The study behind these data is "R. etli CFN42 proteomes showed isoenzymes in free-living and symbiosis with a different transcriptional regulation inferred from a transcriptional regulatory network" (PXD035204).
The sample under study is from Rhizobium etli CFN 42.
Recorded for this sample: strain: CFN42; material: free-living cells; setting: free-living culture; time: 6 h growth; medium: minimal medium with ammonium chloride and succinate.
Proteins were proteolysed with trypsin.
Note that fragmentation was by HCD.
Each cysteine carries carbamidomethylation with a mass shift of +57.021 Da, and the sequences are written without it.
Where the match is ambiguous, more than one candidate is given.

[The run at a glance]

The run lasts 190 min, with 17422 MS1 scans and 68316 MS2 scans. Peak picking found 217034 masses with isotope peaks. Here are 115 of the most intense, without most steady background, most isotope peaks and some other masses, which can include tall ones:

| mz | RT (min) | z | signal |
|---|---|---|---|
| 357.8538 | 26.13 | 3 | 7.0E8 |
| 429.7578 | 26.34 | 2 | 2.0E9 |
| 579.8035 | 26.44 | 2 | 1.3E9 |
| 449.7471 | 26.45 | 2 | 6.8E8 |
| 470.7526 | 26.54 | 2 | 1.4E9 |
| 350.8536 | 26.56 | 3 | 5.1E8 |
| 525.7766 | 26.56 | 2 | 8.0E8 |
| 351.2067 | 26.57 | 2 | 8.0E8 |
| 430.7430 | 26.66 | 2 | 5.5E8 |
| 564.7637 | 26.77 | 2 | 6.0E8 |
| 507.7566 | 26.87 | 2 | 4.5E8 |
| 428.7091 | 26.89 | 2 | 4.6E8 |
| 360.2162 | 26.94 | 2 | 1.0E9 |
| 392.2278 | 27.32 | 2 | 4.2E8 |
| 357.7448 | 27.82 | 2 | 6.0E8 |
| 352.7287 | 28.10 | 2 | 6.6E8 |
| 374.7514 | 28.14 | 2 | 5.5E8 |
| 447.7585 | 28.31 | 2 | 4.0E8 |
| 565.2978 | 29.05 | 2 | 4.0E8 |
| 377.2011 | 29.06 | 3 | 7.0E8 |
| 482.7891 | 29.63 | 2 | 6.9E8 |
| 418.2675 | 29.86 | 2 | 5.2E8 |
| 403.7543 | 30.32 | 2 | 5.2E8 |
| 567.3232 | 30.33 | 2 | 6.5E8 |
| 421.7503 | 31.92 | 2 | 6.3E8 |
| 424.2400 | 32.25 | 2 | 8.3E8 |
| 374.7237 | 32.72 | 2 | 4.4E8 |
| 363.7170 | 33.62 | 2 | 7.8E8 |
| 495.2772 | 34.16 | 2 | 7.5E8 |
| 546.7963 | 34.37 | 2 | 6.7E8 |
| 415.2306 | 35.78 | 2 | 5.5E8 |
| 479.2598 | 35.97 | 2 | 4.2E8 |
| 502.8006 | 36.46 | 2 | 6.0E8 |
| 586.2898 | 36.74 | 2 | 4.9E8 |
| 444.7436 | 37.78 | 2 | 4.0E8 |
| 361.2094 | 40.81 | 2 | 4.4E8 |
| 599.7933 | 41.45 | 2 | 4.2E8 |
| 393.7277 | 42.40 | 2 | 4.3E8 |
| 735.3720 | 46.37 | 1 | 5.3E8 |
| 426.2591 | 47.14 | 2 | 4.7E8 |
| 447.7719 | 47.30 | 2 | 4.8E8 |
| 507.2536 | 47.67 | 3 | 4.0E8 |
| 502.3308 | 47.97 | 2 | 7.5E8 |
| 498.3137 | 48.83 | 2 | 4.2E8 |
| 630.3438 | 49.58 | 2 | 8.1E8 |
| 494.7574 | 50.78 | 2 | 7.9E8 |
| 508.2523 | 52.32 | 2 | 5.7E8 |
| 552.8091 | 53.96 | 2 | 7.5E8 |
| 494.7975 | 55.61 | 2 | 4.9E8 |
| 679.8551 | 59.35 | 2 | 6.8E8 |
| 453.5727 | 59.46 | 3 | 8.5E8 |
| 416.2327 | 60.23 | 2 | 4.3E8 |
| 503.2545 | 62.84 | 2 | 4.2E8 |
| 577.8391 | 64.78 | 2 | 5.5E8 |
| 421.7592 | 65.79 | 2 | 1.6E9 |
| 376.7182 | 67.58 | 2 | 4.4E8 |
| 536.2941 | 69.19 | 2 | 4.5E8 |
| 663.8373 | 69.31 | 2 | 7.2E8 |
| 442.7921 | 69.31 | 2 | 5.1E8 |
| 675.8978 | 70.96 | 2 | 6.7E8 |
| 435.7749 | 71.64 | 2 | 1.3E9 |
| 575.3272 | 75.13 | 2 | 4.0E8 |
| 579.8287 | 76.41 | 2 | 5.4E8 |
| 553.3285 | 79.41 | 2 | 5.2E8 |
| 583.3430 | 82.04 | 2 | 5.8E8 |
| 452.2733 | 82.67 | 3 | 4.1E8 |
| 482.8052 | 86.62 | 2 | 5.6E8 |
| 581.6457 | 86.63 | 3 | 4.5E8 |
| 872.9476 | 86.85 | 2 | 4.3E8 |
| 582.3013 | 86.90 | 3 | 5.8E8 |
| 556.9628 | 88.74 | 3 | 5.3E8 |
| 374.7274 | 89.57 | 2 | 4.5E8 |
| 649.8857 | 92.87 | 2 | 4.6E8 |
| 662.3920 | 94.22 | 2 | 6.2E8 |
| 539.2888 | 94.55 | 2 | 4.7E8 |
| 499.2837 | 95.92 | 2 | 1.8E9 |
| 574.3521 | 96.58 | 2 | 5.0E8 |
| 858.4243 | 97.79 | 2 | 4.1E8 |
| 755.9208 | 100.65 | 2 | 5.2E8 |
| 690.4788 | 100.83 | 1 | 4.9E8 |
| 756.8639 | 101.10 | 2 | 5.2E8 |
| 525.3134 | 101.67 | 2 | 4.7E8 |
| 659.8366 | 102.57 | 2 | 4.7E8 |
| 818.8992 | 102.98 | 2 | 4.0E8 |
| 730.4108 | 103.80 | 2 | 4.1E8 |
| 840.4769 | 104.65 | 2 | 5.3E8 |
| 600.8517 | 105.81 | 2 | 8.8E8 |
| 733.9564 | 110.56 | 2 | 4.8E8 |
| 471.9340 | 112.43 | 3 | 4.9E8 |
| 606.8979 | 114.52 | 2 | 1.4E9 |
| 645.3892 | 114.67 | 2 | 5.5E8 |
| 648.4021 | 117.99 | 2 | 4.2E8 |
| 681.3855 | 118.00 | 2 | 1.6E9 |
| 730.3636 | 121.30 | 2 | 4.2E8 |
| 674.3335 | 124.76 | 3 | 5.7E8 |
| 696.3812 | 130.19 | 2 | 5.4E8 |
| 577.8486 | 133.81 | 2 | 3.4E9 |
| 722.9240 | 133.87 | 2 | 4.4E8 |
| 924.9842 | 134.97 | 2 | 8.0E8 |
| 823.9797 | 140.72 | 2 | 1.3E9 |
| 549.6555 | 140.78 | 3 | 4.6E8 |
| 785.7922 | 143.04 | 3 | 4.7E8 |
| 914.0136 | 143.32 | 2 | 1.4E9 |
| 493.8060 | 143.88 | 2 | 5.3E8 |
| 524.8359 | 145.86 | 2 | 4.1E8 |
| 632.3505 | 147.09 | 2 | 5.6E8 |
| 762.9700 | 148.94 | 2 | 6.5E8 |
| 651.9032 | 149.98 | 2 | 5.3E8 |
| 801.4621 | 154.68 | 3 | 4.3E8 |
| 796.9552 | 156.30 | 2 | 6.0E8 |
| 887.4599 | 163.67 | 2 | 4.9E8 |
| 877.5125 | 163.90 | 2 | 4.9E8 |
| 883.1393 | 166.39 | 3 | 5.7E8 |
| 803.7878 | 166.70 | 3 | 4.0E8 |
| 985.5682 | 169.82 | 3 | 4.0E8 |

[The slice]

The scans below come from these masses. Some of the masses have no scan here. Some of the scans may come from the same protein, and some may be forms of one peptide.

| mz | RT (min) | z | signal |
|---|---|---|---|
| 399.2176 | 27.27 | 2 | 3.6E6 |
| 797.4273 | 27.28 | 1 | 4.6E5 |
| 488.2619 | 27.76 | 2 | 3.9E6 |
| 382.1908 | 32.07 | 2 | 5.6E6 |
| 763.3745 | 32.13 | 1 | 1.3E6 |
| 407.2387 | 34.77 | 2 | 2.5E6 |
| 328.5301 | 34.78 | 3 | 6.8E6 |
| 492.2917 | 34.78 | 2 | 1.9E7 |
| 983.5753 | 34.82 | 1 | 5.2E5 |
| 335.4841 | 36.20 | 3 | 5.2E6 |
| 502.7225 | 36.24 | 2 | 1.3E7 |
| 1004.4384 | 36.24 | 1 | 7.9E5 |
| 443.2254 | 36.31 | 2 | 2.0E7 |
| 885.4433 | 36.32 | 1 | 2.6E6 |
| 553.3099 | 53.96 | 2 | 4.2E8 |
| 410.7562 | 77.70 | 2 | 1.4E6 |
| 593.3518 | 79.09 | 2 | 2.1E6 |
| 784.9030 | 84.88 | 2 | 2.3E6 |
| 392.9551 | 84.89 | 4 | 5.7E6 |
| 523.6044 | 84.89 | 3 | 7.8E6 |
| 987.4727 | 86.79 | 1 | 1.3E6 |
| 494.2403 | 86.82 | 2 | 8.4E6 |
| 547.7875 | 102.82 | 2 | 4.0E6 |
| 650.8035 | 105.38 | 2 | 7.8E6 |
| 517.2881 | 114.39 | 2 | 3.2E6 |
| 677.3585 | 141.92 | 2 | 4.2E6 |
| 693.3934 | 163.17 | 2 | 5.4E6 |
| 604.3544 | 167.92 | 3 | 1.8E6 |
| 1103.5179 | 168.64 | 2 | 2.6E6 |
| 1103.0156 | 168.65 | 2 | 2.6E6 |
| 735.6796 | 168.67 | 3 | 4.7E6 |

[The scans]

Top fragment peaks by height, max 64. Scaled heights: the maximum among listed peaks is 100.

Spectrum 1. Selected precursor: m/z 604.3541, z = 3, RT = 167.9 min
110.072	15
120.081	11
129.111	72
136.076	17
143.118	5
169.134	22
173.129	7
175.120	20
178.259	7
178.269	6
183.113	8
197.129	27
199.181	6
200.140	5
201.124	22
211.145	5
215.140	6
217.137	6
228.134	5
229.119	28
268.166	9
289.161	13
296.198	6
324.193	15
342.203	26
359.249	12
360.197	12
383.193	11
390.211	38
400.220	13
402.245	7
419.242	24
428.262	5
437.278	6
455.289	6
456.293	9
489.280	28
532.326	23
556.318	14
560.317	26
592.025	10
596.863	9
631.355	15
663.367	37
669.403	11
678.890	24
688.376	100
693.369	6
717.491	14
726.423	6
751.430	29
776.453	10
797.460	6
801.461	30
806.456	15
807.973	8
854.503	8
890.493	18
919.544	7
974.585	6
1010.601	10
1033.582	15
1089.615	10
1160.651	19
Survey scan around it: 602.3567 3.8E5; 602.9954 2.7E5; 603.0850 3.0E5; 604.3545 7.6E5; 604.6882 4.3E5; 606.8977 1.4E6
Likeliest peptide: VTQIHNLLNIMLPFR at M+2
Certainty: 90%
Source protein: Hypothetical conserved membrane protein (RHE_CH01321, Q2KAL0)
Assigned peaks: 110.072 is H immonium, 120.081 is F immonium, 173.129 is a2, 175.120 is y1, 183.113 is b2-H2O, 201.124 is b2, 419.242 is y3, 532.326 is y4, 663.367 is y5, 693.369 is b6, 776.453 is y6, 806.456 is b7, 890.493 is y7, 919.544 is b8, 1033.582 is b9

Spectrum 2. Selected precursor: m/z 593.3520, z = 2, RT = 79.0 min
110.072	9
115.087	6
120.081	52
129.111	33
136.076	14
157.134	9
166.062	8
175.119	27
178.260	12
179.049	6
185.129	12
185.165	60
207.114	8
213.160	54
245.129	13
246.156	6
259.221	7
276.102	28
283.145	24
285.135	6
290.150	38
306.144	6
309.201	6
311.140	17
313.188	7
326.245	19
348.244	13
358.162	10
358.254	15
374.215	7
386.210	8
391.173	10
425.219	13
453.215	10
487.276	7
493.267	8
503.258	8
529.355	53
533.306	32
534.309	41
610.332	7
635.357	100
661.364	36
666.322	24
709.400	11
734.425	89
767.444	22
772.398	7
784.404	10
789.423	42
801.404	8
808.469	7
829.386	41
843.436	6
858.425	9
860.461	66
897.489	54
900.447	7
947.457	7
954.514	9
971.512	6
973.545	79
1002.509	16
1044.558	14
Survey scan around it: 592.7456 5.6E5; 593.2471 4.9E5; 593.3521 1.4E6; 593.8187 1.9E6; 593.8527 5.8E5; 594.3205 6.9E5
Likeliest peptide: LVLAQQGTSLR
Certainty: 99%
Source protein: HTH-type transcriptional regulator TtuA (RHE_CH02047, Q2K8K5)
Assigned peaks: 175.119 is y1, 185.165 is a2, 213.160 is b2, 313.188 is internal-LAQ, 326.245 is b3, 386.210 is y7-H2O++, 487.276 is y9++, 533.306 is y5, 661.364 is y6, 772.398 is y7-NH3, 789.423 is y7, 843.436 is y8-NH3, 860.461 is y8, 973.545 is y9
Likely co-fragmented peptide: RAPAVDVVIGPQTYHR (3+), giving 610.332 is b6, 709.400 is b7, 801.404 is y6, 808.469 is b8, 858.425 is y7, 971.512 is y8

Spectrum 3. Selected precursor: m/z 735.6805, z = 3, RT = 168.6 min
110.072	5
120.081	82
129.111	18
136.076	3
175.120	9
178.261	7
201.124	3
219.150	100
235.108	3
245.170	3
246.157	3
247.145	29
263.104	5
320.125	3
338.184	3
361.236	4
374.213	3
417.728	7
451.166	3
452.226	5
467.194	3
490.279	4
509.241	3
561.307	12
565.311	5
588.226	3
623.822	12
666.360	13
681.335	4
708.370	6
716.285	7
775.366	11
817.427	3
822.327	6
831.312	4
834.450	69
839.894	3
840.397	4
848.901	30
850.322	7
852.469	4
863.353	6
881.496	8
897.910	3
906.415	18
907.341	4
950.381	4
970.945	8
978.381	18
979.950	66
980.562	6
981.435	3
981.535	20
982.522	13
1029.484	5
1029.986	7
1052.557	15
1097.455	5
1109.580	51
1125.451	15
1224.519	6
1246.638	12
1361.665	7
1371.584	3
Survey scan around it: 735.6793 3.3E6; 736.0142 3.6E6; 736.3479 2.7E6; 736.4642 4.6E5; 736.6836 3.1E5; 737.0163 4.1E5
Likeliest peptide: FVFDFGMDHGAFPATLNYR
Certainty: 99%
Source protein: Methionine aminopeptidase (map1, Q2K945)
Assigned peaks: 110.072 is H immonium, 120.081 is F immonium, 136.076 is Y immonium, 175.120 is y1, 219.150 is a2, 235.108 is internal-FD-CO, 247.145 is b2, 263.104 is internal-FD, 320.125 is internal-DFG, 338.184 is y2, 417.728 is y7++, 451.166 is internal-DFGM, 452.226 is y3, 467.194 is internal-FDFG, 509.241 is b4, 565.311 is y4, 623.822 is y11++, 666.360 is y5, 681.335 is y12++, 775.366 is y14++, 817.427 is y7-NH3, 834.450 is y7, 839.894 is y15-H2O++, 840.397 is y15-H2O++ iso1, 848.901 is y15++, 897.910 is y16-NH3++, 906.415 is y16++, 970.945 is y17-H2O++, 979.950 is y17++, 1029.484 is y18++, 1029.986 is y18++ iso1, 1052.557 is y9, 1109.580 is y10, 1224.519 is b11, 1246.638 is y11, 1361.665 is y12, 1371.584 is b12

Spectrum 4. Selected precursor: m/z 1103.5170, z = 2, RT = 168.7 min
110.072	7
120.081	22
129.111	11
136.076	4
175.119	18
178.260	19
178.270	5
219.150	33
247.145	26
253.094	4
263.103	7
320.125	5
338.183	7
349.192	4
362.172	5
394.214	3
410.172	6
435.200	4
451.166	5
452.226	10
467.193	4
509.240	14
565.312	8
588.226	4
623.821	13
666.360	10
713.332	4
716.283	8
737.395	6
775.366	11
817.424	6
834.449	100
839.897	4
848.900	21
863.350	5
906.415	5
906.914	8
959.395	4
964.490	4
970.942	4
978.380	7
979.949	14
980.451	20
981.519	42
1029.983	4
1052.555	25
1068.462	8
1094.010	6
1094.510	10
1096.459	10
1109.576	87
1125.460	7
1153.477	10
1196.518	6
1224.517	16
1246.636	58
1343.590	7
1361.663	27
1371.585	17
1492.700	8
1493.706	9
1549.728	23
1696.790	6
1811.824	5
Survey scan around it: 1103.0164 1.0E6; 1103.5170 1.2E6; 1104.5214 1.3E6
Likeliest peptide: FVFDFGMDHGAFPATLNYR at M+1
Certainty: 99%
Source protein: Methionine aminopeptidase (map1, Q2K945)
Assigned peaks: 110.072 is H immonium, 120.081 is F immonium, 136.076 is Y immonium, 175.119 is y1, 219.150 is a2, 247.145 is b2, 253.094 is internal-DH, 263.103 is internal-FD, 320.125 is internal-DFG, 338.183 is y2, 362.172 is internal-VFD, 394.214 is b3, 410.172 is internal-FDF, 435.200 is y3-NH3, 451.166 is internal-DFGM, 452.226 is y3, 467.193 is internal-FDFG, 509.240 is b4, 565.312 is y4, 623.821 is y11++, 666.360 is y5, 713.332 is b6, 737.395 is y6, 775.366 is y14++, 817.424 is y7-NH3, 834.449 is y7, 839.897 is y15-H2O++, 848.900 is y15++, 906.415 is y16++, 906.914 is y16++ iso1, 959.395 is b8, 964.490 is y8-NH3, 970.942 is y17-H2O++, 979.949 is y17++, 980.451 is y17++ iso1, 981.519 is y8, 1052.555 is y9, 1068.462 is a9, 1094.010 is p-H2O++, 1094.510 is p-NH3++, 1096.459 is b9, 1109.576 is y10, 1153.477 is b10, 1196.518 is a11, 1224.517 is b11, 1246.636 is y11, 1343.590 is a12, 1361.663 is y12, 1371.585 is b12, 1492.700 is y13, 1493.706 is y13 iso1, 1549.728 is y14, 1696.790 is y15, 1811.824 is y16

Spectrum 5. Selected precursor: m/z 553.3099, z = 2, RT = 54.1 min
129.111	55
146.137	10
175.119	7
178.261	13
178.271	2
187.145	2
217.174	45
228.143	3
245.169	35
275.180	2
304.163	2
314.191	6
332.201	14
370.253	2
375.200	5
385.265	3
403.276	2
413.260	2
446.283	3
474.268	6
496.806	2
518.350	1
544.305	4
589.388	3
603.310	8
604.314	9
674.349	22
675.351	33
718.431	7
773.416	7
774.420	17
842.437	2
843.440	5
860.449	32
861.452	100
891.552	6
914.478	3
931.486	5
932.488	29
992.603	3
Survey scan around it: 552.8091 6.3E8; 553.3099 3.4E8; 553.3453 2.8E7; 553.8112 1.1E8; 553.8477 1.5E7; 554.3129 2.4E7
Likeliest peptide: FKRAEIDAR
Certainty: 95%
Source protein: Multiple sugar transport system ATP-binding protein (GGE46_004469, A0A7W6VEV9)
Assigned peaks: 175.119 is y1, 474.268 is y4, 544.305 is p-H2O++, 603.310 is y5, 674.349 is y6, 843.440 is b7-NH3, 914.478 is b8-NH3

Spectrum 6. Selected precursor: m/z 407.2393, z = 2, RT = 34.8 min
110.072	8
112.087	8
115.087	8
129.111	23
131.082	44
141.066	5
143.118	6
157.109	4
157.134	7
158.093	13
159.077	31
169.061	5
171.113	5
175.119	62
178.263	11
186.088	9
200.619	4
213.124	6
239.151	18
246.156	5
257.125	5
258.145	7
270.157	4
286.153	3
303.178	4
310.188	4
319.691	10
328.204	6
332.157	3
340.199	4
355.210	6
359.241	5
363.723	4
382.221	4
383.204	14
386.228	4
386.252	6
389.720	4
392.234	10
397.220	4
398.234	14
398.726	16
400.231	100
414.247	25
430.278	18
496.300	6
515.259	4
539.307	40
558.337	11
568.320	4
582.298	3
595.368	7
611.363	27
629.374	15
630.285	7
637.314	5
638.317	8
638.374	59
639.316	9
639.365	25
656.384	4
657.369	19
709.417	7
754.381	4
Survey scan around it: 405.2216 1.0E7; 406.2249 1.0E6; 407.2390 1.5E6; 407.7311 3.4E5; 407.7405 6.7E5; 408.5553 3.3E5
Likeliest peptide: SAVRPGAR
Certainty: 99%
Source protein: Methionine aminopeptidase (map1, Q2K945)
Assigned peaks: 112.087 is R-NH3 immonium, 131.082 is a2, 141.066 is b2-H2O, 143.118 is internal-AV-CO, 157.109 is y1-H2O, 158.093 is y1-NH3, 159.077 is b2, 171.113 is internal-AV, 175.119 is y1, 200.619 is y4++, 246.156 is y2, 258.145 is b3, 270.157 is y5-NH3++, 286.153 is y3-NH3, 303.178 is y3, 319.691 is y6-NH3++, 328.204 is y6++, 355.210 is y7-NH3++, 363.723 is y7++, 382.221 is y4-H2O, 383.204 is y4-NH3, 386.252 is a4, 397.220 is b4-NH3, 398.234 is p-H2O++, 398.726 is p-NH3++, 400.231 is y4, 414.247 is b4, 539.307 is y5-NH3, 568.320 is b6, 611.363 is a7, 638.374 is y6-NH3, 639.365 is b7, 709.417 is y7-NH3

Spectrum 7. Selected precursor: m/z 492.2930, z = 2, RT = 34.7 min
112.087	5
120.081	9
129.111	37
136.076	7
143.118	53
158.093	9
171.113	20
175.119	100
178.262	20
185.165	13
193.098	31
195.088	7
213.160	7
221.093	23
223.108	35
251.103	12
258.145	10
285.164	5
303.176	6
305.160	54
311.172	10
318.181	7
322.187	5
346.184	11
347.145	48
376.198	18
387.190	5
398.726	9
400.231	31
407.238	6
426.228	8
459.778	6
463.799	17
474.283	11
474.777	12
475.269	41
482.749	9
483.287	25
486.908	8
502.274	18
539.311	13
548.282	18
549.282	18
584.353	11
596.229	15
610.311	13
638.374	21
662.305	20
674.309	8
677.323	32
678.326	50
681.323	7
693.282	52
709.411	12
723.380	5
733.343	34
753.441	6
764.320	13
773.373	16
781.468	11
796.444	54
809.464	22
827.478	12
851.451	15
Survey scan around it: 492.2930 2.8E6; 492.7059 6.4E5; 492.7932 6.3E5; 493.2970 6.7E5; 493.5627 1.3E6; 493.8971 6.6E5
Relative to scan 6, the neutral mass is about 170.11 Da heavier. The two peak together, so the shorter may have broken off the longer in the ion source. Recurring here: scan 6's y1, y3 and y4. Moved by the same mass: scan 6's b4 to 584.353 (b6 here), b7 to 809.464 (b9 here).
Likeliest peptide: GISAVRPGAR
Certainty: 98%
Source protein: Methionine aminopeptidase (map1, Q2K945)
Assigned peaks: 112.087 is R-NH3 immonium, 143.118 is a2, 158.093 is y1-NH3, 171.113 is b2, 175.119 is y1, 258.145 is b3, 303.176 is y3, 311.172 is b4-H2O, 398.726 is y8-NH3++, 400.231 is y4, 407.238 is y8++, 483.287 is p-H2O++, 539.311 is y5-NH3, 584.353 is b6, 638.374 is y6-NH3, 709.411 is y7-NH3, 781.468 is a9, 796.444 is y8-NH3, 809.464 is b9

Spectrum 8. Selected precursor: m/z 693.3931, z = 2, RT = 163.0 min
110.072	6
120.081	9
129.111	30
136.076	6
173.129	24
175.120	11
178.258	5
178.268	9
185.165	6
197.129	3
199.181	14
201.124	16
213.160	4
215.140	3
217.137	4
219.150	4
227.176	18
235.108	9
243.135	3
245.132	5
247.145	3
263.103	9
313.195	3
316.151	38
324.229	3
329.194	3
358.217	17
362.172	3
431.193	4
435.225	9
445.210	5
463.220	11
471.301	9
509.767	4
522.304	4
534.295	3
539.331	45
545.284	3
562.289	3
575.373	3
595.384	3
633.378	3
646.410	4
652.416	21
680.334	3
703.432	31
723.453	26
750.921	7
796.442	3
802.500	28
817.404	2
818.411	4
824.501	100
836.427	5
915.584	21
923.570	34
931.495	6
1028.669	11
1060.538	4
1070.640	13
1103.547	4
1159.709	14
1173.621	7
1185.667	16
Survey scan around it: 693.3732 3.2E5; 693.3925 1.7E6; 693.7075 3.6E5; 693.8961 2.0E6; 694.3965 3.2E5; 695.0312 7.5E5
Likeliest peptide: SLDFVTAIPLGPR
Certainty: 99%
Source protein: Ribosomal RNA small subunit methyltransferase E (RHE_CH00804, Q2KC21)
Assigned peaks: 120.081 is F immonium, 173.129 is a2, 175.120 is y1, 201.124 is b2, 219.150 is internal-FV-CO, 235.108 is internal-DF-CO, 247.145 is internal-FV, 263.103 is internal-DF, 316.151 is b3, 324.229 is internal-IPL, 329.194 is y3, 362.172 is internal-DFV, 435.225 is a4, 445.210 is b4-H2O, 463.220 is b4, 522.304 is y5-NH3, 534.295 is a5, 539.331 is y5, 562.289 is b5, 652.416 is y6, 723.453 is y7, 824.501 is y8, 923.570 is y9, 1070.640 is y10, 1185.667 is y11

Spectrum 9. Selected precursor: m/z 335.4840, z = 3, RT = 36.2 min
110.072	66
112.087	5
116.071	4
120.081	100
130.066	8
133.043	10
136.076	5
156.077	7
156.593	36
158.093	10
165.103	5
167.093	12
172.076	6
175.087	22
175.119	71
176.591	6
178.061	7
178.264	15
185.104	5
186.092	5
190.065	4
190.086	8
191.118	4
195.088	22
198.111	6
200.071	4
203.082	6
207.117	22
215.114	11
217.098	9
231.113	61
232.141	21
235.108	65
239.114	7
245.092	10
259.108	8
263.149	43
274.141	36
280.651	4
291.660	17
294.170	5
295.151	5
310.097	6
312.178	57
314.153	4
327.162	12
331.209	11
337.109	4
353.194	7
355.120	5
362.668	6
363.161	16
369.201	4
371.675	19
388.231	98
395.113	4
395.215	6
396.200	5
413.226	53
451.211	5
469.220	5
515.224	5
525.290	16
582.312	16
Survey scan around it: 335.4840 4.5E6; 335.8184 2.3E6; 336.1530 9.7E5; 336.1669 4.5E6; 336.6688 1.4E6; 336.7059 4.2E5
Likeliest peptide: DFCGHGVGR
Certainty: 99%
Source protein: Methionine aminopeptidase (map1, Q2K945)
Assigned peaks: 110.072 is H immonium, 112.087 is R-NH3 immonium, 120.081 is F immonium, 133.043 is C(cam) immonium, 158.093 is y1-NH3, 167.093 is internal-GH-CO, 175.119 is y1, 195.088 is internal-GH, 215.114 is y2-NH3, 232.141 is y2, 235.108 is a2, 245.092 is b2-H2O, 263.149 is y5++, 291.660 is y6++, 331.209 is y3, 355.120 is internal-CGH, 363.161 is y7-NH3++, 371.675 is y7++, 388.231 is y4, 525.290 is y5, 582.312 is y6

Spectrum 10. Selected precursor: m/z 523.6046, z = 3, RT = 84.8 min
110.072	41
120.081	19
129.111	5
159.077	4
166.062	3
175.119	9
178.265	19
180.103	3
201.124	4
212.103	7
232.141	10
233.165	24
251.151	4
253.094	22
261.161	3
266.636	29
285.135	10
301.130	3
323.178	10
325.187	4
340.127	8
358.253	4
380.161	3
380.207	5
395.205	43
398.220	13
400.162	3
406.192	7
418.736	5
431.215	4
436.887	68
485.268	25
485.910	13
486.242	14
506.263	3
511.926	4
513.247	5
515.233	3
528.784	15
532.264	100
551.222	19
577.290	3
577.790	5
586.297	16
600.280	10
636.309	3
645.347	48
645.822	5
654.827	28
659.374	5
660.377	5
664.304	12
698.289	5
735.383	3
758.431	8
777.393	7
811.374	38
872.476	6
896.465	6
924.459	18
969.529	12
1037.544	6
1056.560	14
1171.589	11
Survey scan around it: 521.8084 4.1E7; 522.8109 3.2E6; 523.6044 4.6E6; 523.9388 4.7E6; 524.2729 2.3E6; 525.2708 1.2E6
Likeliest peptide: LFHDSPNILHYGR
Certainty: 99%
Source protein: Methionine aminopeptidase (map1, Q2K945)
Assigned peaks: 110.072 is H immonium, 120.081 is F immonium, 175.119 is y1, 212.103 is internal-PN, 232.141 is y2, 233.165 is a2, 251.151 is internal-LH, 253.094 is internal-HD, 261.161 is b2, 266.636 is y4++, 285.135 is internal-FH, 301.130 is internal-HY, 323.178 is y5++, 325.187 is internal-PNI, 340.127 is internal-HDS, 380.207 is b3-H2O, 395.205 is y3, 398.220 is b3, 400.162 is internal-FHD, 406.192 is b7++, 436.887 is y11+++, 485.268 is y8++, 485.910 is y12+++, 486.242 is y12+++ iso1, 513.247 is b4, 515.233 is y4-NH3, 528.784 is y9++, 532.264 is y4, 577.290 is y10-H2O++, 577.790 is y10-NH3++, 586.297 is y10++, 600.280 is b5, 645.347 is y5, 645.822 is y11-H2O++, 654.827 is y11++, 758.431 is y6, 811.374 is b7, 872.476 is y7, 896.465 is a8, 924.459 is b8, 969.529 is y8, 1037.544 is b9, 1056.560 is y9, 1171.589 is y10

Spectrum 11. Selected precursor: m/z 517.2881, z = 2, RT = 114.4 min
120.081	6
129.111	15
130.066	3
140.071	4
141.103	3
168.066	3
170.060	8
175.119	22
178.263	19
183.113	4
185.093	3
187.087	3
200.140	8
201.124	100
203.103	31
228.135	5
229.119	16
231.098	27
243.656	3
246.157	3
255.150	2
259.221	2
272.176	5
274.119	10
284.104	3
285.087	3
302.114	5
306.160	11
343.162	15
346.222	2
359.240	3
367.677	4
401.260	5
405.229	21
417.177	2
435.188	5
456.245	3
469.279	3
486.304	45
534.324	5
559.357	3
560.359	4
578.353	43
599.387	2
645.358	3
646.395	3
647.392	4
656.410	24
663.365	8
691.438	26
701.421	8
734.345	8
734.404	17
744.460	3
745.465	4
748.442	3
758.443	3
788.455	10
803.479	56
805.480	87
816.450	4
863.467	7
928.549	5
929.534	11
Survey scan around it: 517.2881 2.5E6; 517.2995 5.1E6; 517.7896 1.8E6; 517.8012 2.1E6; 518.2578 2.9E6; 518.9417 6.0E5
Likeliest peptide: TEFGIPLTR
Certainty: 99%
Source protein: Hypothetical conserved membrane protein (RHE_CH01321, Q2KAL0)
Assigned peaks: 120.081 is F immonium, 175.119 is y1, 203.103 is a2, 231.098 is b2, 243.656 is y4++, 417.177 is b4-H2O, 435.188 is b4, 469.279 is y4-NH3, 486.304 is y4, 599.387 is y5, 656.410 is y6, 803.479 is y7

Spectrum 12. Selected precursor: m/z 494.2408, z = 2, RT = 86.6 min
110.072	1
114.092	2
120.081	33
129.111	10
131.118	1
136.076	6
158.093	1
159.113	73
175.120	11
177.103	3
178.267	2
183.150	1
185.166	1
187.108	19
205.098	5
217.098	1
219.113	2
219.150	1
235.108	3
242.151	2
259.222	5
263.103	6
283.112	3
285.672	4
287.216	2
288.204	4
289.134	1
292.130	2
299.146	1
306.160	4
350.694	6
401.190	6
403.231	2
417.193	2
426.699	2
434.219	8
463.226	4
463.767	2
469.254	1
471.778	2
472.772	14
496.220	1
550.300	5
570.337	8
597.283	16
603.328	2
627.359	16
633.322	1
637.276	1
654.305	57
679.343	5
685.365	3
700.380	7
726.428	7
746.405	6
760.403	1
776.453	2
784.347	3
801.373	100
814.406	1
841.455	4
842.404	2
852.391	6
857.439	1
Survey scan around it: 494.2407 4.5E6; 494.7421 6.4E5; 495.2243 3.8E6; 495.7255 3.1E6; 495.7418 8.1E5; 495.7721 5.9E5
Likeliest peptide: SVFGYQMR
Certainty: 99%
Source protein: Thymidylate synthase (thyA, Q2K6G8)
Assigned peaks: 120.081 is F immonium, 136.076 is Y immonium, 158.093 is y1-NH3, 159.113 is a2, 175.120 is y1, 177.103 is internal-FG-CO, 187.108 is b2, 205.098 is internal-FG, 289.134 is y2-NH3, 292.130 is internal-YQ, 299.146 is y4++, 306.160 is y2, 401.190 is y6++, 417.193 is y3-NH3, 434.219 is y3, 496.220 is internal-FGYQ, 597.283 is y4, 637.276 is y5-NH3, 654.305 is y5, 784.347 is y6-NH3, 801.373 is y6
Likely co-fragmented peptide: FDVGPGQLR (2+), giving 263.103 is b2, 288.204 is y2, 570.337 is y5, 627.359 is y6, 726.428 is y7, 814.406 is b8, 841.455 is y8

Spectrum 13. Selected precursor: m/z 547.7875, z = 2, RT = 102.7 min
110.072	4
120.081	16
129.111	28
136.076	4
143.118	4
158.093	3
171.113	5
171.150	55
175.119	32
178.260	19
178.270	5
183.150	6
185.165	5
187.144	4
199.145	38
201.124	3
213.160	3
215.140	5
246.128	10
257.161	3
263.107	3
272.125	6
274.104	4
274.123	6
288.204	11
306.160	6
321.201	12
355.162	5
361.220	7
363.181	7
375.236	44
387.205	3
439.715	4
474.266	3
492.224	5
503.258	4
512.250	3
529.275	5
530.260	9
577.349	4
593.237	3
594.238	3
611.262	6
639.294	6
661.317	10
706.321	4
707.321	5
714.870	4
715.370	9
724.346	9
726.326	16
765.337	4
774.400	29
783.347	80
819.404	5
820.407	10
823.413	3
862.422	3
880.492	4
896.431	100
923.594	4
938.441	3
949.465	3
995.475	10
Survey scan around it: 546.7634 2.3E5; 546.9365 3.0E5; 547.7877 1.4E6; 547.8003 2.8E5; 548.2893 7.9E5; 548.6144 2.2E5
Likeliest peptide: VVIGSFEGMR
Certainty: 99%
Source protein: Hypothetical conserved protein (RHE_CH00914, Q2KBR1)
Assigned peaks: 120.081 is F immonium, 143.118 is internal-IG-CO, 158.093 is y1-NH3, 171.113 is internal-IG, 171.150 is a2, 175.119 is y1, 185.165 is internal-VI-CO, 199.145 is b2, 213.160 is internal-VI, 306.160 is y2, 363.181 is y3, 439.715 is y8-H2O++, 492.224 is y4, 639.294 is y5, 726.326 is y6, 765.337 is y7-H2O, 783.347 is y7, 896.431 is y8

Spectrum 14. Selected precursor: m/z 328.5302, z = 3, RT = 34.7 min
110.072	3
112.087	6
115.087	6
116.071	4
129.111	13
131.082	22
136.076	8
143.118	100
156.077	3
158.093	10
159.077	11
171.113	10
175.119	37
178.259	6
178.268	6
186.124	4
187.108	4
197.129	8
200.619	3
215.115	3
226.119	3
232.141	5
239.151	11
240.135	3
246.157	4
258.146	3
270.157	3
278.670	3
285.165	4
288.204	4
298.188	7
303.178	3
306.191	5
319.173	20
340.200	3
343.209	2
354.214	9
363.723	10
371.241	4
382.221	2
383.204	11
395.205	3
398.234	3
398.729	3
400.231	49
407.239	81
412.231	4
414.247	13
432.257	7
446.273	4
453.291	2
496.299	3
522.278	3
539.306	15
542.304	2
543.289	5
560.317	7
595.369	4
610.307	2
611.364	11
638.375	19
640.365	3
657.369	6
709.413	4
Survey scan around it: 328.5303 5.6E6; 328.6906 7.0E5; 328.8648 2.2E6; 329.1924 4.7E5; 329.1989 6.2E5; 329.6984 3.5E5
Same neutral mass as scan 7, at another charge and at about the same time. Shared peaks include scan 7's b2, b3, y1, y3, y4 and y8++.
Likeliest peptide: GISAVRPGAR
Certainty: 99%
Source protein: Methionine aminopeptidase (map1, Q2K945)
Assigned peaks: 112.087 is R-NH3 immonium, 131.082 is internal-SA-CO, 143.118 is a2, 158.093 is y1-NH3, 159.077 is internal-SA, 171.113 is b2, 175.119 is y1, 200.619 is y4++, 226.119 is internal-PGA, 240.135 is b3-H2O, 246.157 is y2, 258.146 is b3, 270.157 is y5-NH3++, 278.670 is y5++, 303.178 is y3, 363.723 is y7++, 382.221 is y4-H2O, 383.204 is y4-NH3, 398.234 is y8-H2O++, 398.729 is y8-NH3++, 400.231 is y4, 407.239 is y8++, 414.247 is internal-SAVR, 539.306 is y5-NH3, 638.375 is y6-NH3, 709.413 is y7-NH3

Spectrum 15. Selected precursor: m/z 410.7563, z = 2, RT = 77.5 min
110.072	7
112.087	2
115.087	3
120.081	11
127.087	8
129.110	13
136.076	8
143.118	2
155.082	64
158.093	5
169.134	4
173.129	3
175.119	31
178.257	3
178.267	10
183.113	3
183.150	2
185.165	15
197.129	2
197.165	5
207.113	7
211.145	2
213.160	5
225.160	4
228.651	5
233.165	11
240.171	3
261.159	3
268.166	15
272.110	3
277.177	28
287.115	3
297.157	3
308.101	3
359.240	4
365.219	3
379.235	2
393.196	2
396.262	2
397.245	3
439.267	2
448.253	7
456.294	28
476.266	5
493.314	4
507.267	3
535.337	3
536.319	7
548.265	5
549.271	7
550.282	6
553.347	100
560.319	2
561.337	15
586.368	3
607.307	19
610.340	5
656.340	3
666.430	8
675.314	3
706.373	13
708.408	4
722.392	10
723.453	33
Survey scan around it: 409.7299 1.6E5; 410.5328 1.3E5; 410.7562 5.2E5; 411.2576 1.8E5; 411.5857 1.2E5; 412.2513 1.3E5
Likeliest peptide: PGLPPLAR
Certainty: 99%
Source protein: Methionine aminopeptidase (map1, Q2K945)
Assigned peaks: 112.087 is R-NH3 immonium, 127.087 is a2, 155.082 is b2, 158.093 is y1-NH3, 175.119 is y1, 183.150 is internal-LP-CO, 211.145 is internal-LP, 228.651 is y4++, 240.171 is a3, 268.166 is b3, 277.177 is y5++, 359.240 is y3, 365.219 is b4, 379.235 is internal-PPLA, 439.267 is y4-NH3, 456.294 is y4, 536.319 is y5-NH3, 553.347 is y5, 666.430 is y6, 723.453 is y7

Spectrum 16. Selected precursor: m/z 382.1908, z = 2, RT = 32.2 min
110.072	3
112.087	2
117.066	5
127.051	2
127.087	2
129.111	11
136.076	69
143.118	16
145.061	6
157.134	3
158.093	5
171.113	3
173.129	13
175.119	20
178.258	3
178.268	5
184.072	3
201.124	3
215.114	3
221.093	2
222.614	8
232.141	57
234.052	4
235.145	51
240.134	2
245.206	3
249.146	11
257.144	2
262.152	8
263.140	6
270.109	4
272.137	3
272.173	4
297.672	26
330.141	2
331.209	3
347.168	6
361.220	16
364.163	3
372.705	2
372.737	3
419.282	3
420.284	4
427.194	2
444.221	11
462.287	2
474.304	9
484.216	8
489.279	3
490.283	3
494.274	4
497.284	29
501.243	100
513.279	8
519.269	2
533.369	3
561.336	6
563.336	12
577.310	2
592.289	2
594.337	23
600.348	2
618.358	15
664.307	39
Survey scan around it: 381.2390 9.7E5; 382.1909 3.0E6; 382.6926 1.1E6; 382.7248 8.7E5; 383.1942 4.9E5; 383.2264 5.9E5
Likeliest peptide: VYGPDGR
Certainty: 99%
Source protein: Hypothetical conserved protein (RHE_CH00479, Q2KCY6)
Assigned peaks: 112.087 is R-NH3 immonium, 136.076 is Y immonium, 158.093 is y1-NH3, 175.119 is y1, 215.114 is y2-NH3, 221.093 is internal-YG, 222.614 is y4++, 232.141 is y2, 235.145 is a2, 263.140 is b2, 270.109 is internal-GPD, 330.141 is y3-NH3, 347.168 is y3, 427.194 is y4-NH3, 444.221 is y4, 484.216 is y5-NH3, 501.243 is y5, 664.307 is y6

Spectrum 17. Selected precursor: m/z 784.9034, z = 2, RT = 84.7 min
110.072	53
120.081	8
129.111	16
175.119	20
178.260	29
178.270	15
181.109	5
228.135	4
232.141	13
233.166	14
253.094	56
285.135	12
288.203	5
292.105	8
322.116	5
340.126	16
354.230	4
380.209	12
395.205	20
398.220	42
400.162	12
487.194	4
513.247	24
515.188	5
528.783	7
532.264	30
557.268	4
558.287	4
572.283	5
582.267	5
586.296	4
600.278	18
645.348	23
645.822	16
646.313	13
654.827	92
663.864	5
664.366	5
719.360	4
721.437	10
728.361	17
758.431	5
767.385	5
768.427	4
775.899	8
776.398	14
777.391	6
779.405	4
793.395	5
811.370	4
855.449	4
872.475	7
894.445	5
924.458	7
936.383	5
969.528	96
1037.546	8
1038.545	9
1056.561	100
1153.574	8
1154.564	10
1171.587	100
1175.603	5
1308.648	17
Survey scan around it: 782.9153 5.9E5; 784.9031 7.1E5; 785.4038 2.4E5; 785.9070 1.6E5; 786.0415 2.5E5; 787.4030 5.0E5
Same neutral mass as scan 10, at another charge and at about the same time. The peaks in common include scan 10's y6, y7, y8, y9, y9++, y10, y10++ and y11++.
Likeliest peptide: LFHDSPNILHYGR
Certainty: 99%
Source protein: Methionine aminopeptidase (map1, Q2K945)
Assigned peaks: 110.072 is H immonium, 120.081 is F immonium, 175.119 is y1, 228.135 is internal-NI, 232.141 is y2, 233.166 is a2, 253.094 is internal-HD, 285.135 is internal-FH, 322.116 is internal-HDS-H2O, 340.126 is internal-HDS, 380.209 is b3-H2O, 395.205 is y3, 398.220 is b3, 400.162 is internal-FHD, 487.194 is internal-FHDS, 513.247 is b4, 528.783 is y9++, 532.264 is y4, 572.283 is a5, 582.267 is b5-H2O, 586.296 is y10++, 600.278 is b5, 645.348 is y5, 645.822 is y11-H2O++, 646.313 is y11-NH3++, 654.827 is y11++, 719.360 is y12-H2O++, 728.361 is y12++, 758.431 is y6, 775.899 is p-H2O++, 776.398 is p-NH3++, 811.370 is b7, 855.449 is y7-NH3, 872.475 is y7, 924.458 is b8, 969.528 is y8, 1037.546 is b9, 1038.545 is y9-H2O, 1056.561 is y9, 1153.574 is y10-H2O, 1154.564 is y10-NH3, 1171.587 is y10, 1308.648 is y11

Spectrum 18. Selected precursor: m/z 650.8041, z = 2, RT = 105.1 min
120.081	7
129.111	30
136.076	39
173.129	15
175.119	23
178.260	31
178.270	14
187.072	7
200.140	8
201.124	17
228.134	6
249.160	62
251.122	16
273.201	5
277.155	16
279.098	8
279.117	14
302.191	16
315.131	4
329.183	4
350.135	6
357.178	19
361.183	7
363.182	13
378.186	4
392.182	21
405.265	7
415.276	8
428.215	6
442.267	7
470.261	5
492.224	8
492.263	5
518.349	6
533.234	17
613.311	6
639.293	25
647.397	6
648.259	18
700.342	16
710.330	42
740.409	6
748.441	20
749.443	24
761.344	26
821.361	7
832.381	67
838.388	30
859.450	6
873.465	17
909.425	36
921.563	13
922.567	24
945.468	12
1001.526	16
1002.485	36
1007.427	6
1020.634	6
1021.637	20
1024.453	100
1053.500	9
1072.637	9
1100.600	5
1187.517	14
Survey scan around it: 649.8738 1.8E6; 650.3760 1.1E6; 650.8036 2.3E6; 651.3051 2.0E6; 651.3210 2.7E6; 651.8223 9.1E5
Likeliest peptide: LYDAQAFEGMR
Certainty: 99%
Source protein: Methionine aminopeptidase (map1, Q2K945)
Assigned peaks: 120.081 is F immonium, 136.076 is Y immonium, 175.119 is y1, 249.160 is a2, 277.155 is b2, 279.098 is internal-YD, 315.131 is internal-DAQ, 350.135 is internal-YDA, 363.182 is y3, 392.182 is b3, 492.224 is y4, 639.293 is y5, 710.330 is y6, 821.361 is y7-NH3, 838.388 is y7, 909.425 is y8, 1007.427 is y9-NH3, 1024.453 is y9, 1187.517 is y10
Likely co-fragmented peptide: ADIGIALDGDADR (2+), giving 187.072 is b2, 357.178 is b4, 361.183 is y3, 470.261 is b5, 533.234 is y5, 648.259 is y6, 761.344 is y7, 832.381 is y8, 945.468 is y9, 1002.485 is y10

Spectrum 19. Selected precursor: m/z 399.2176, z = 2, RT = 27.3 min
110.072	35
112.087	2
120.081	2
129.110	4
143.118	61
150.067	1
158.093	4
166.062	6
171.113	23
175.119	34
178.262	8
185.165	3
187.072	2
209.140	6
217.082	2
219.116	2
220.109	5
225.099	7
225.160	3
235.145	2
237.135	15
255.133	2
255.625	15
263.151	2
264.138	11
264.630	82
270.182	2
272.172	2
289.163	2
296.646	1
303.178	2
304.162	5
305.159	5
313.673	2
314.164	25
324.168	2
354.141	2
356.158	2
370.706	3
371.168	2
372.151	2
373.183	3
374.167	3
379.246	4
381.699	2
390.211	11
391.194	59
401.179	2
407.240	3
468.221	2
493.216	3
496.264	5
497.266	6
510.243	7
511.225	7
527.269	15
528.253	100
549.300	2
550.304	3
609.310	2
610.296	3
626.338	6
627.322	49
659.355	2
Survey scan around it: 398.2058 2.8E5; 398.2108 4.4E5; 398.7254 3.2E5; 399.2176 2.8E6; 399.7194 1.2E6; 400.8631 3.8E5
Likeliest peptide: GIVHSER
Certainty: 99%
Source protein: Hypothetical conserved protein (RHE_CH00914, Q2KBR1)
Assigned peaks: 110.072 is H immonium, 112.087 is R-NH3 immonium, 143.118 is a2, 158.093 is y1-NH3, 171.113 is b2, 175.119 is y1, 209.140 is internal-VH-CO, 217.082 is internal-SE, 225.099 is internal-HS, 237.135 is internal-VH, 255.625 is y4-H2O++, 264.630 is y4++, 270.182 is b3, 304.162 is y2, 305.159 is y5-H2O++, 314.164 is y5++, 324.168 is internal-VHS, 354.141 is internal-HSE, 370.706 is y6++, 373.183 is y3-H2O, 374.167 is y3-NH3, 379.246 is a4, 390.211 is p-H2O++, 391.194 is y3, 407.240 is b4, 510.243 is y4-H2O, 511.225 is y4-NH3, 528.253 is y4, 609.310 is y5-H2O, 610.296 is y5-NH3, 627.322 is y5

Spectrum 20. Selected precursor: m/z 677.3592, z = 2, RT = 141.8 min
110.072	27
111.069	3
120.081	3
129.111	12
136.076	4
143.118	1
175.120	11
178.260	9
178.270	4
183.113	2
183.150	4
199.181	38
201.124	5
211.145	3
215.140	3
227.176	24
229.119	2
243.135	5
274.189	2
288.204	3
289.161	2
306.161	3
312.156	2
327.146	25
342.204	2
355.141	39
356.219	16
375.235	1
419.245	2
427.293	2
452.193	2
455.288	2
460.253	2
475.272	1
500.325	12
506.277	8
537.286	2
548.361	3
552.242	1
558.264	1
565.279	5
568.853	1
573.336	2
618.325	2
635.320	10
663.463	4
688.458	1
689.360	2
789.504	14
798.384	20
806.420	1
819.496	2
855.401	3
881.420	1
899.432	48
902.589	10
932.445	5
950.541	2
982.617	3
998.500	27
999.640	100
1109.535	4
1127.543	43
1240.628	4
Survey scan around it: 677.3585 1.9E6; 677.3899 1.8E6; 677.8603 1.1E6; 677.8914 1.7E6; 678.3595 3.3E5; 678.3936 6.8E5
Likeliest peptide: LLEVTYESLMR
Certainty: 99%
Source protein: Methionine aminopeptidase (map1, Q2K945)
Assigned peaks: 136.076 is Y immonium, 175.120 is y1, 183.113 is internal-VT-H2O, 199.181 is a2, 201.124 is internal-VT, 215.140 is internal-LE-CO, 227.176 is b2, 229.119 is internal-EV, 243.135 is internal-LE, 306.161 is y2, 342.204 is internal-LEV, 356.219 is b3, 419.245 is y3, 427.293 is a4, 455.288 is b4, 506.277 is y4, 635.320 is y5, 798.384 is y6, 881.420 is y7-H2O, 899.432 is y7, 998.500 is y8, 1109.535 is y9-H2O, 1127.543 is y9, 1240.628 is y10

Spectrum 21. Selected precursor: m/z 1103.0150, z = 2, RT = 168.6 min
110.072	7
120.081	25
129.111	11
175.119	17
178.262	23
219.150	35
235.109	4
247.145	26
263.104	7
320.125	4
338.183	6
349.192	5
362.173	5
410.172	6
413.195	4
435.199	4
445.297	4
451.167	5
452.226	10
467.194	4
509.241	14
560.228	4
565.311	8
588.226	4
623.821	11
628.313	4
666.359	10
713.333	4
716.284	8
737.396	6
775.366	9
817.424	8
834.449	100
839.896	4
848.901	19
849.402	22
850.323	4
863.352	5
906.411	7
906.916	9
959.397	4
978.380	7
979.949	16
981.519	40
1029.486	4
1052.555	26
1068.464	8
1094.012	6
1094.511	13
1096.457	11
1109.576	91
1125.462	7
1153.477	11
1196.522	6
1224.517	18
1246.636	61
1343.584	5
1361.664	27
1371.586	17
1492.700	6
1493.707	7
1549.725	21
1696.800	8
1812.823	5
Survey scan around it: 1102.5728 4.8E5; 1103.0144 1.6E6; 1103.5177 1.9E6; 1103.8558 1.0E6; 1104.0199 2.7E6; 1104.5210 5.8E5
The same neutral mass as scan 3, at another charge and at about the same time. Recurring here: scan 3's y11, y11++, y12, y14++, y15++, y16++, y17++ and y18++.
Likeliest peptide: FVFDFGMDHGAFPATLNYR
Certainty: 99%
Source protein: Methionine aminopeptidase (map1, Q2K945)
Assigned peaks: 110.072 is H immonium, 120.081 is F immonium, 175.119 is y1, 219.150 is a2, 235.109 is internal-FD-CO, 247.145 is b2, 263.104 is internal-FD, 320.125 is internal-DFG, 338.183 is y2, 362.173 is internal-VFD, 410.172 is internal-FDF, 413.195 is internal-HGAF, 435.199 is y3-NH3, 451.167 is internal-DFGM, 452.226 is y3, 467.194 is internal-FDFG, 509.241 is b4, 565.311 is y4, 623.821 is y11++, 666.359 is y5, 713.333 is b6, 737.396 is y6, 775.366 is y14++, 817.424 is y7-NH3, 834.449 is y7, 839.896 is y15-H2O++, 848.901 is y15++, 849.402 is y15++ iso1, 906.411 is y16++, 906.916 is y16++ iso1, 959.397 is b8, 979.949 is y17++, 981.519 is y8, 1029.486 is y18++, 1052.555 is y9, 1068.464 is a9, 1094.012 is p-H2O++, 1094.511 is p-NH3++, 1096.457 is b9, 1109.576 is y10, 1153.477 is b10, 1196.522 is a11, 1224.517 is b11, 1246.636 is y11, 1343.584 is a12, 1361.664 is y12, 1371.586 is b12, 1492.700 is y13, 1493.707 is y13 iso1, 1549.725 is y14, 1696.800 is y15

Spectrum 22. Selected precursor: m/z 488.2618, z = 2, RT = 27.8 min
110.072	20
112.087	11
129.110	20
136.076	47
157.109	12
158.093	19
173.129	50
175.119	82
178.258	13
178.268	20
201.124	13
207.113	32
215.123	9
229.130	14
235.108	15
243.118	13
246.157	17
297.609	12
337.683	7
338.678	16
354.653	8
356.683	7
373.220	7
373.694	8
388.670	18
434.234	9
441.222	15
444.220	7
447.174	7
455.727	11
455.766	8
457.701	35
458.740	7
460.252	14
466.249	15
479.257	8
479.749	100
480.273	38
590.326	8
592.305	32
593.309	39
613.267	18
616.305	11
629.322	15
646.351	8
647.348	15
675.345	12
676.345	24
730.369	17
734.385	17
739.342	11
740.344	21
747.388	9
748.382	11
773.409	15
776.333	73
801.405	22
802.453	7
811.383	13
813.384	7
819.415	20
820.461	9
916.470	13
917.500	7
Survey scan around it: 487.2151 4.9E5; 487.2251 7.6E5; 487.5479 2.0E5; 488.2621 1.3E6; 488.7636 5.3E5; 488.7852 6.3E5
Likeliest peptide: RACQLTAR
Certainty: 99%
Source protein: Methionine aminopeptidase (map1, Q2K945)
Assigned peaks: 112.087 is R-NH3 immonium, 157.109 is y1-H2O, 158.093 is y1-NH3, 175.119 is y1, 229.130 is y2-NH3, 246.157 is y2, 356.683 is b6-H2O++, 479.257 is p-H2O++, 479.749 is p-NH3++, 629.322 is b5, 730.369 is b6, 748.382 is y6, 773.409 is a7, 801.405 is b7, 819.415 is y7

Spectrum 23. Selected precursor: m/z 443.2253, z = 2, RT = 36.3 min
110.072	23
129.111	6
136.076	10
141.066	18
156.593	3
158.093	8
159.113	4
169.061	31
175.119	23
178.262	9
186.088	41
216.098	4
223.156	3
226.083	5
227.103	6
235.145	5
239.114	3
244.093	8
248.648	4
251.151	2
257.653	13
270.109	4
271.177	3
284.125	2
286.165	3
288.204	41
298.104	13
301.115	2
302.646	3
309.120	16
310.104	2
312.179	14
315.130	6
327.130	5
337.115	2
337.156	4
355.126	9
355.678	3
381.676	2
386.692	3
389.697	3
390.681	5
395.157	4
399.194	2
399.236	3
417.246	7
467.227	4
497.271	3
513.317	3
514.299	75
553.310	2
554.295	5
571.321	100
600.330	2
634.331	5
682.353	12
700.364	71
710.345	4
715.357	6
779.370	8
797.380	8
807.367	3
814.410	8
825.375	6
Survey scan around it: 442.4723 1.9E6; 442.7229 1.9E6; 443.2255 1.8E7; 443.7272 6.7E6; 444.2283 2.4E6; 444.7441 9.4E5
Likeliest peptide: ANEGPELR
Certainty: 99%
Source protein: Methionine aminopeptidase (map1, Q2K945)
Assigned peaks: 158.093 is a2, 169.061 is b2-NH3, 175.119 is y1, 186.088 is b2, 216.098 is internal-NE-CO, 226.083 is internal-NE-H2O, 227.103 is internal-PE, 244.093 is internal-NE, 248.648 is y4-H2O++, 257.653 is y4++, 271.177 is y2-NH3, 284.125 is internal-EGP, 286.165 is y5++, 288.204 is y2, 298.104 is b3-NH3, 301.115 is internal-NEG, 315.130 is b3, 355.126 is b4-NH3, 399.194 is y7-NH3++, 399.236 is y3-H2O, 417.246 is y3, 497.271 is y4-NH3, 514.299 is y4, 553.310 is y5-H2O, 554.295 is y5-NH3, 571.321 is y5, 682.353 is y6-H2O, 700.364 is y6, 797.380 is y7-NH3, 814.410 is y7

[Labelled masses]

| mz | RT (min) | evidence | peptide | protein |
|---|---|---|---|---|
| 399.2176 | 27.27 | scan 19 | GIVHSER | Hypothetical conserved protein (Q2KBR1) |
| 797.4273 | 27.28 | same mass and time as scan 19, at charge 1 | GIVHSER | Hypothetical conserved protein (Q2KBR1) |
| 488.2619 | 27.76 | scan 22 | RACQLTAR | map1 |
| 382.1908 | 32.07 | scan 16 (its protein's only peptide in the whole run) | VYGPDGR | Hypothetical conserved protein (Q2KCY6) (rests on one peptide) |
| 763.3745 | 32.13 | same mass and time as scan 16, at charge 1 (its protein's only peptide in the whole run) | VYGPDGR | Hypothetical conserved protein (Q2KCY6) (rests on one peptide) |
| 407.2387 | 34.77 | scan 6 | SAVRPGAR | map1 |
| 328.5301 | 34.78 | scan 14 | GISAVRPGAR | map1 |
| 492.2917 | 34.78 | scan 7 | GISAVRPGAR | map1 |
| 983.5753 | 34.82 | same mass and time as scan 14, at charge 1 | GISAVRPGAR | map1 |
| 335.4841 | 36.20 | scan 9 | DFCGHGVGR | map1 |
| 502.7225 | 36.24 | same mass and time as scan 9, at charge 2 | DFCGHGVGR | map1 |
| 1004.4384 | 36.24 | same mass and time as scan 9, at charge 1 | DFCGHGVGR | map1 |
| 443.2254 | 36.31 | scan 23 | ANEGPELR | map1 |
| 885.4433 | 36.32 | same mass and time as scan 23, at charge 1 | ANEGPELR | map1 |
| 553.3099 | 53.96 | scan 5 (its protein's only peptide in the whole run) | FKRAEIDAR | Multiple sugar transport system ATP-binding protein (A0A7W6VEV9) (rests on one peptide) |
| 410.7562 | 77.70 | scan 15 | PGLPPLAR | map1 |
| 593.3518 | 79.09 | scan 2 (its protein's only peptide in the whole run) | LVLAQQGTSLR | HTH-type transcriptional regulator TtuA (Q2K8K5) (rests on one peptide) |
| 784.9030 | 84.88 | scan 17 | LFHDSPNILHYGR | map1 |
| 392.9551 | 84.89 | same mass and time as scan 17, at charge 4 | LFHDSPNILHYGR | map1 |
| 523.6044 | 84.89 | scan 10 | LFHDSPNILHYGR | map1 |
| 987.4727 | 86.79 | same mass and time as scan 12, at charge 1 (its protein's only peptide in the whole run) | SVFGYQMR | thyA (rests on one peptide) |
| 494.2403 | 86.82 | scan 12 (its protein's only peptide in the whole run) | SVFGYQMR | thyA (rests on one peptide) |
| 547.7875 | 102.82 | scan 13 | VVIGSFEGMR | Hypothetical conserved protein (Q2KBR1) |
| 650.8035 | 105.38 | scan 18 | LYDAQAFEGMR | map1 |
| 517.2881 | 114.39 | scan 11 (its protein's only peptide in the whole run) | TEFGIPLTR | Hypothetical conserved membrane protein (Q2KAL0) (rests on one peptide) |
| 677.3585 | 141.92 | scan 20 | LLEVTYESLMR | map1 |
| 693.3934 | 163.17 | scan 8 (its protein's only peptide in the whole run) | SLDFVTAIPLGPR | Ribosomal RNA small subunit methyltransferase E (Q2KC21) (rests on one peptide) |
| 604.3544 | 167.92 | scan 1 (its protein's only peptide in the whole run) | VTQIHNLLNIMLPFR at M+2 | Hypothetical conserved membrane protein (Q2KAL0) (rests on one peptide) |
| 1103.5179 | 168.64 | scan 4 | FVFDFGMDHGAFPATLNYR at M+1 | map1 |
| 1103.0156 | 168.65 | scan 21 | FVFDFGMDHGAFPATLNYR | map1 |
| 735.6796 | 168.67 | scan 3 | FVFDFGMDHGAFPATLNYR | map1 |

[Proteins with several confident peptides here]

- Scans 1 and 11: 2 peptides of Hypothetical conserved membrane protein (RHE_CH01321, Q2KAL0). These scans cover residues 77-91 and 103-111 of its 307 residues.
- Scans 3, 4, 6, 7, 9, 10, 14, 15, 17, 18, 20, 21, 22 and 23: 10 peptides of Methionine aminopeptidase (map1, Q2K945). These scans cover residues 20-38, 59-77, 138-158, 180-209 and 271-278 of its 278 residues.
- Scans 13 and 19: 2 peptides of Hypothetical conserved protein (RHE_CH00914, Q2KBR1). These scans cover residues 114-120 and 172-181 of its 307 residues.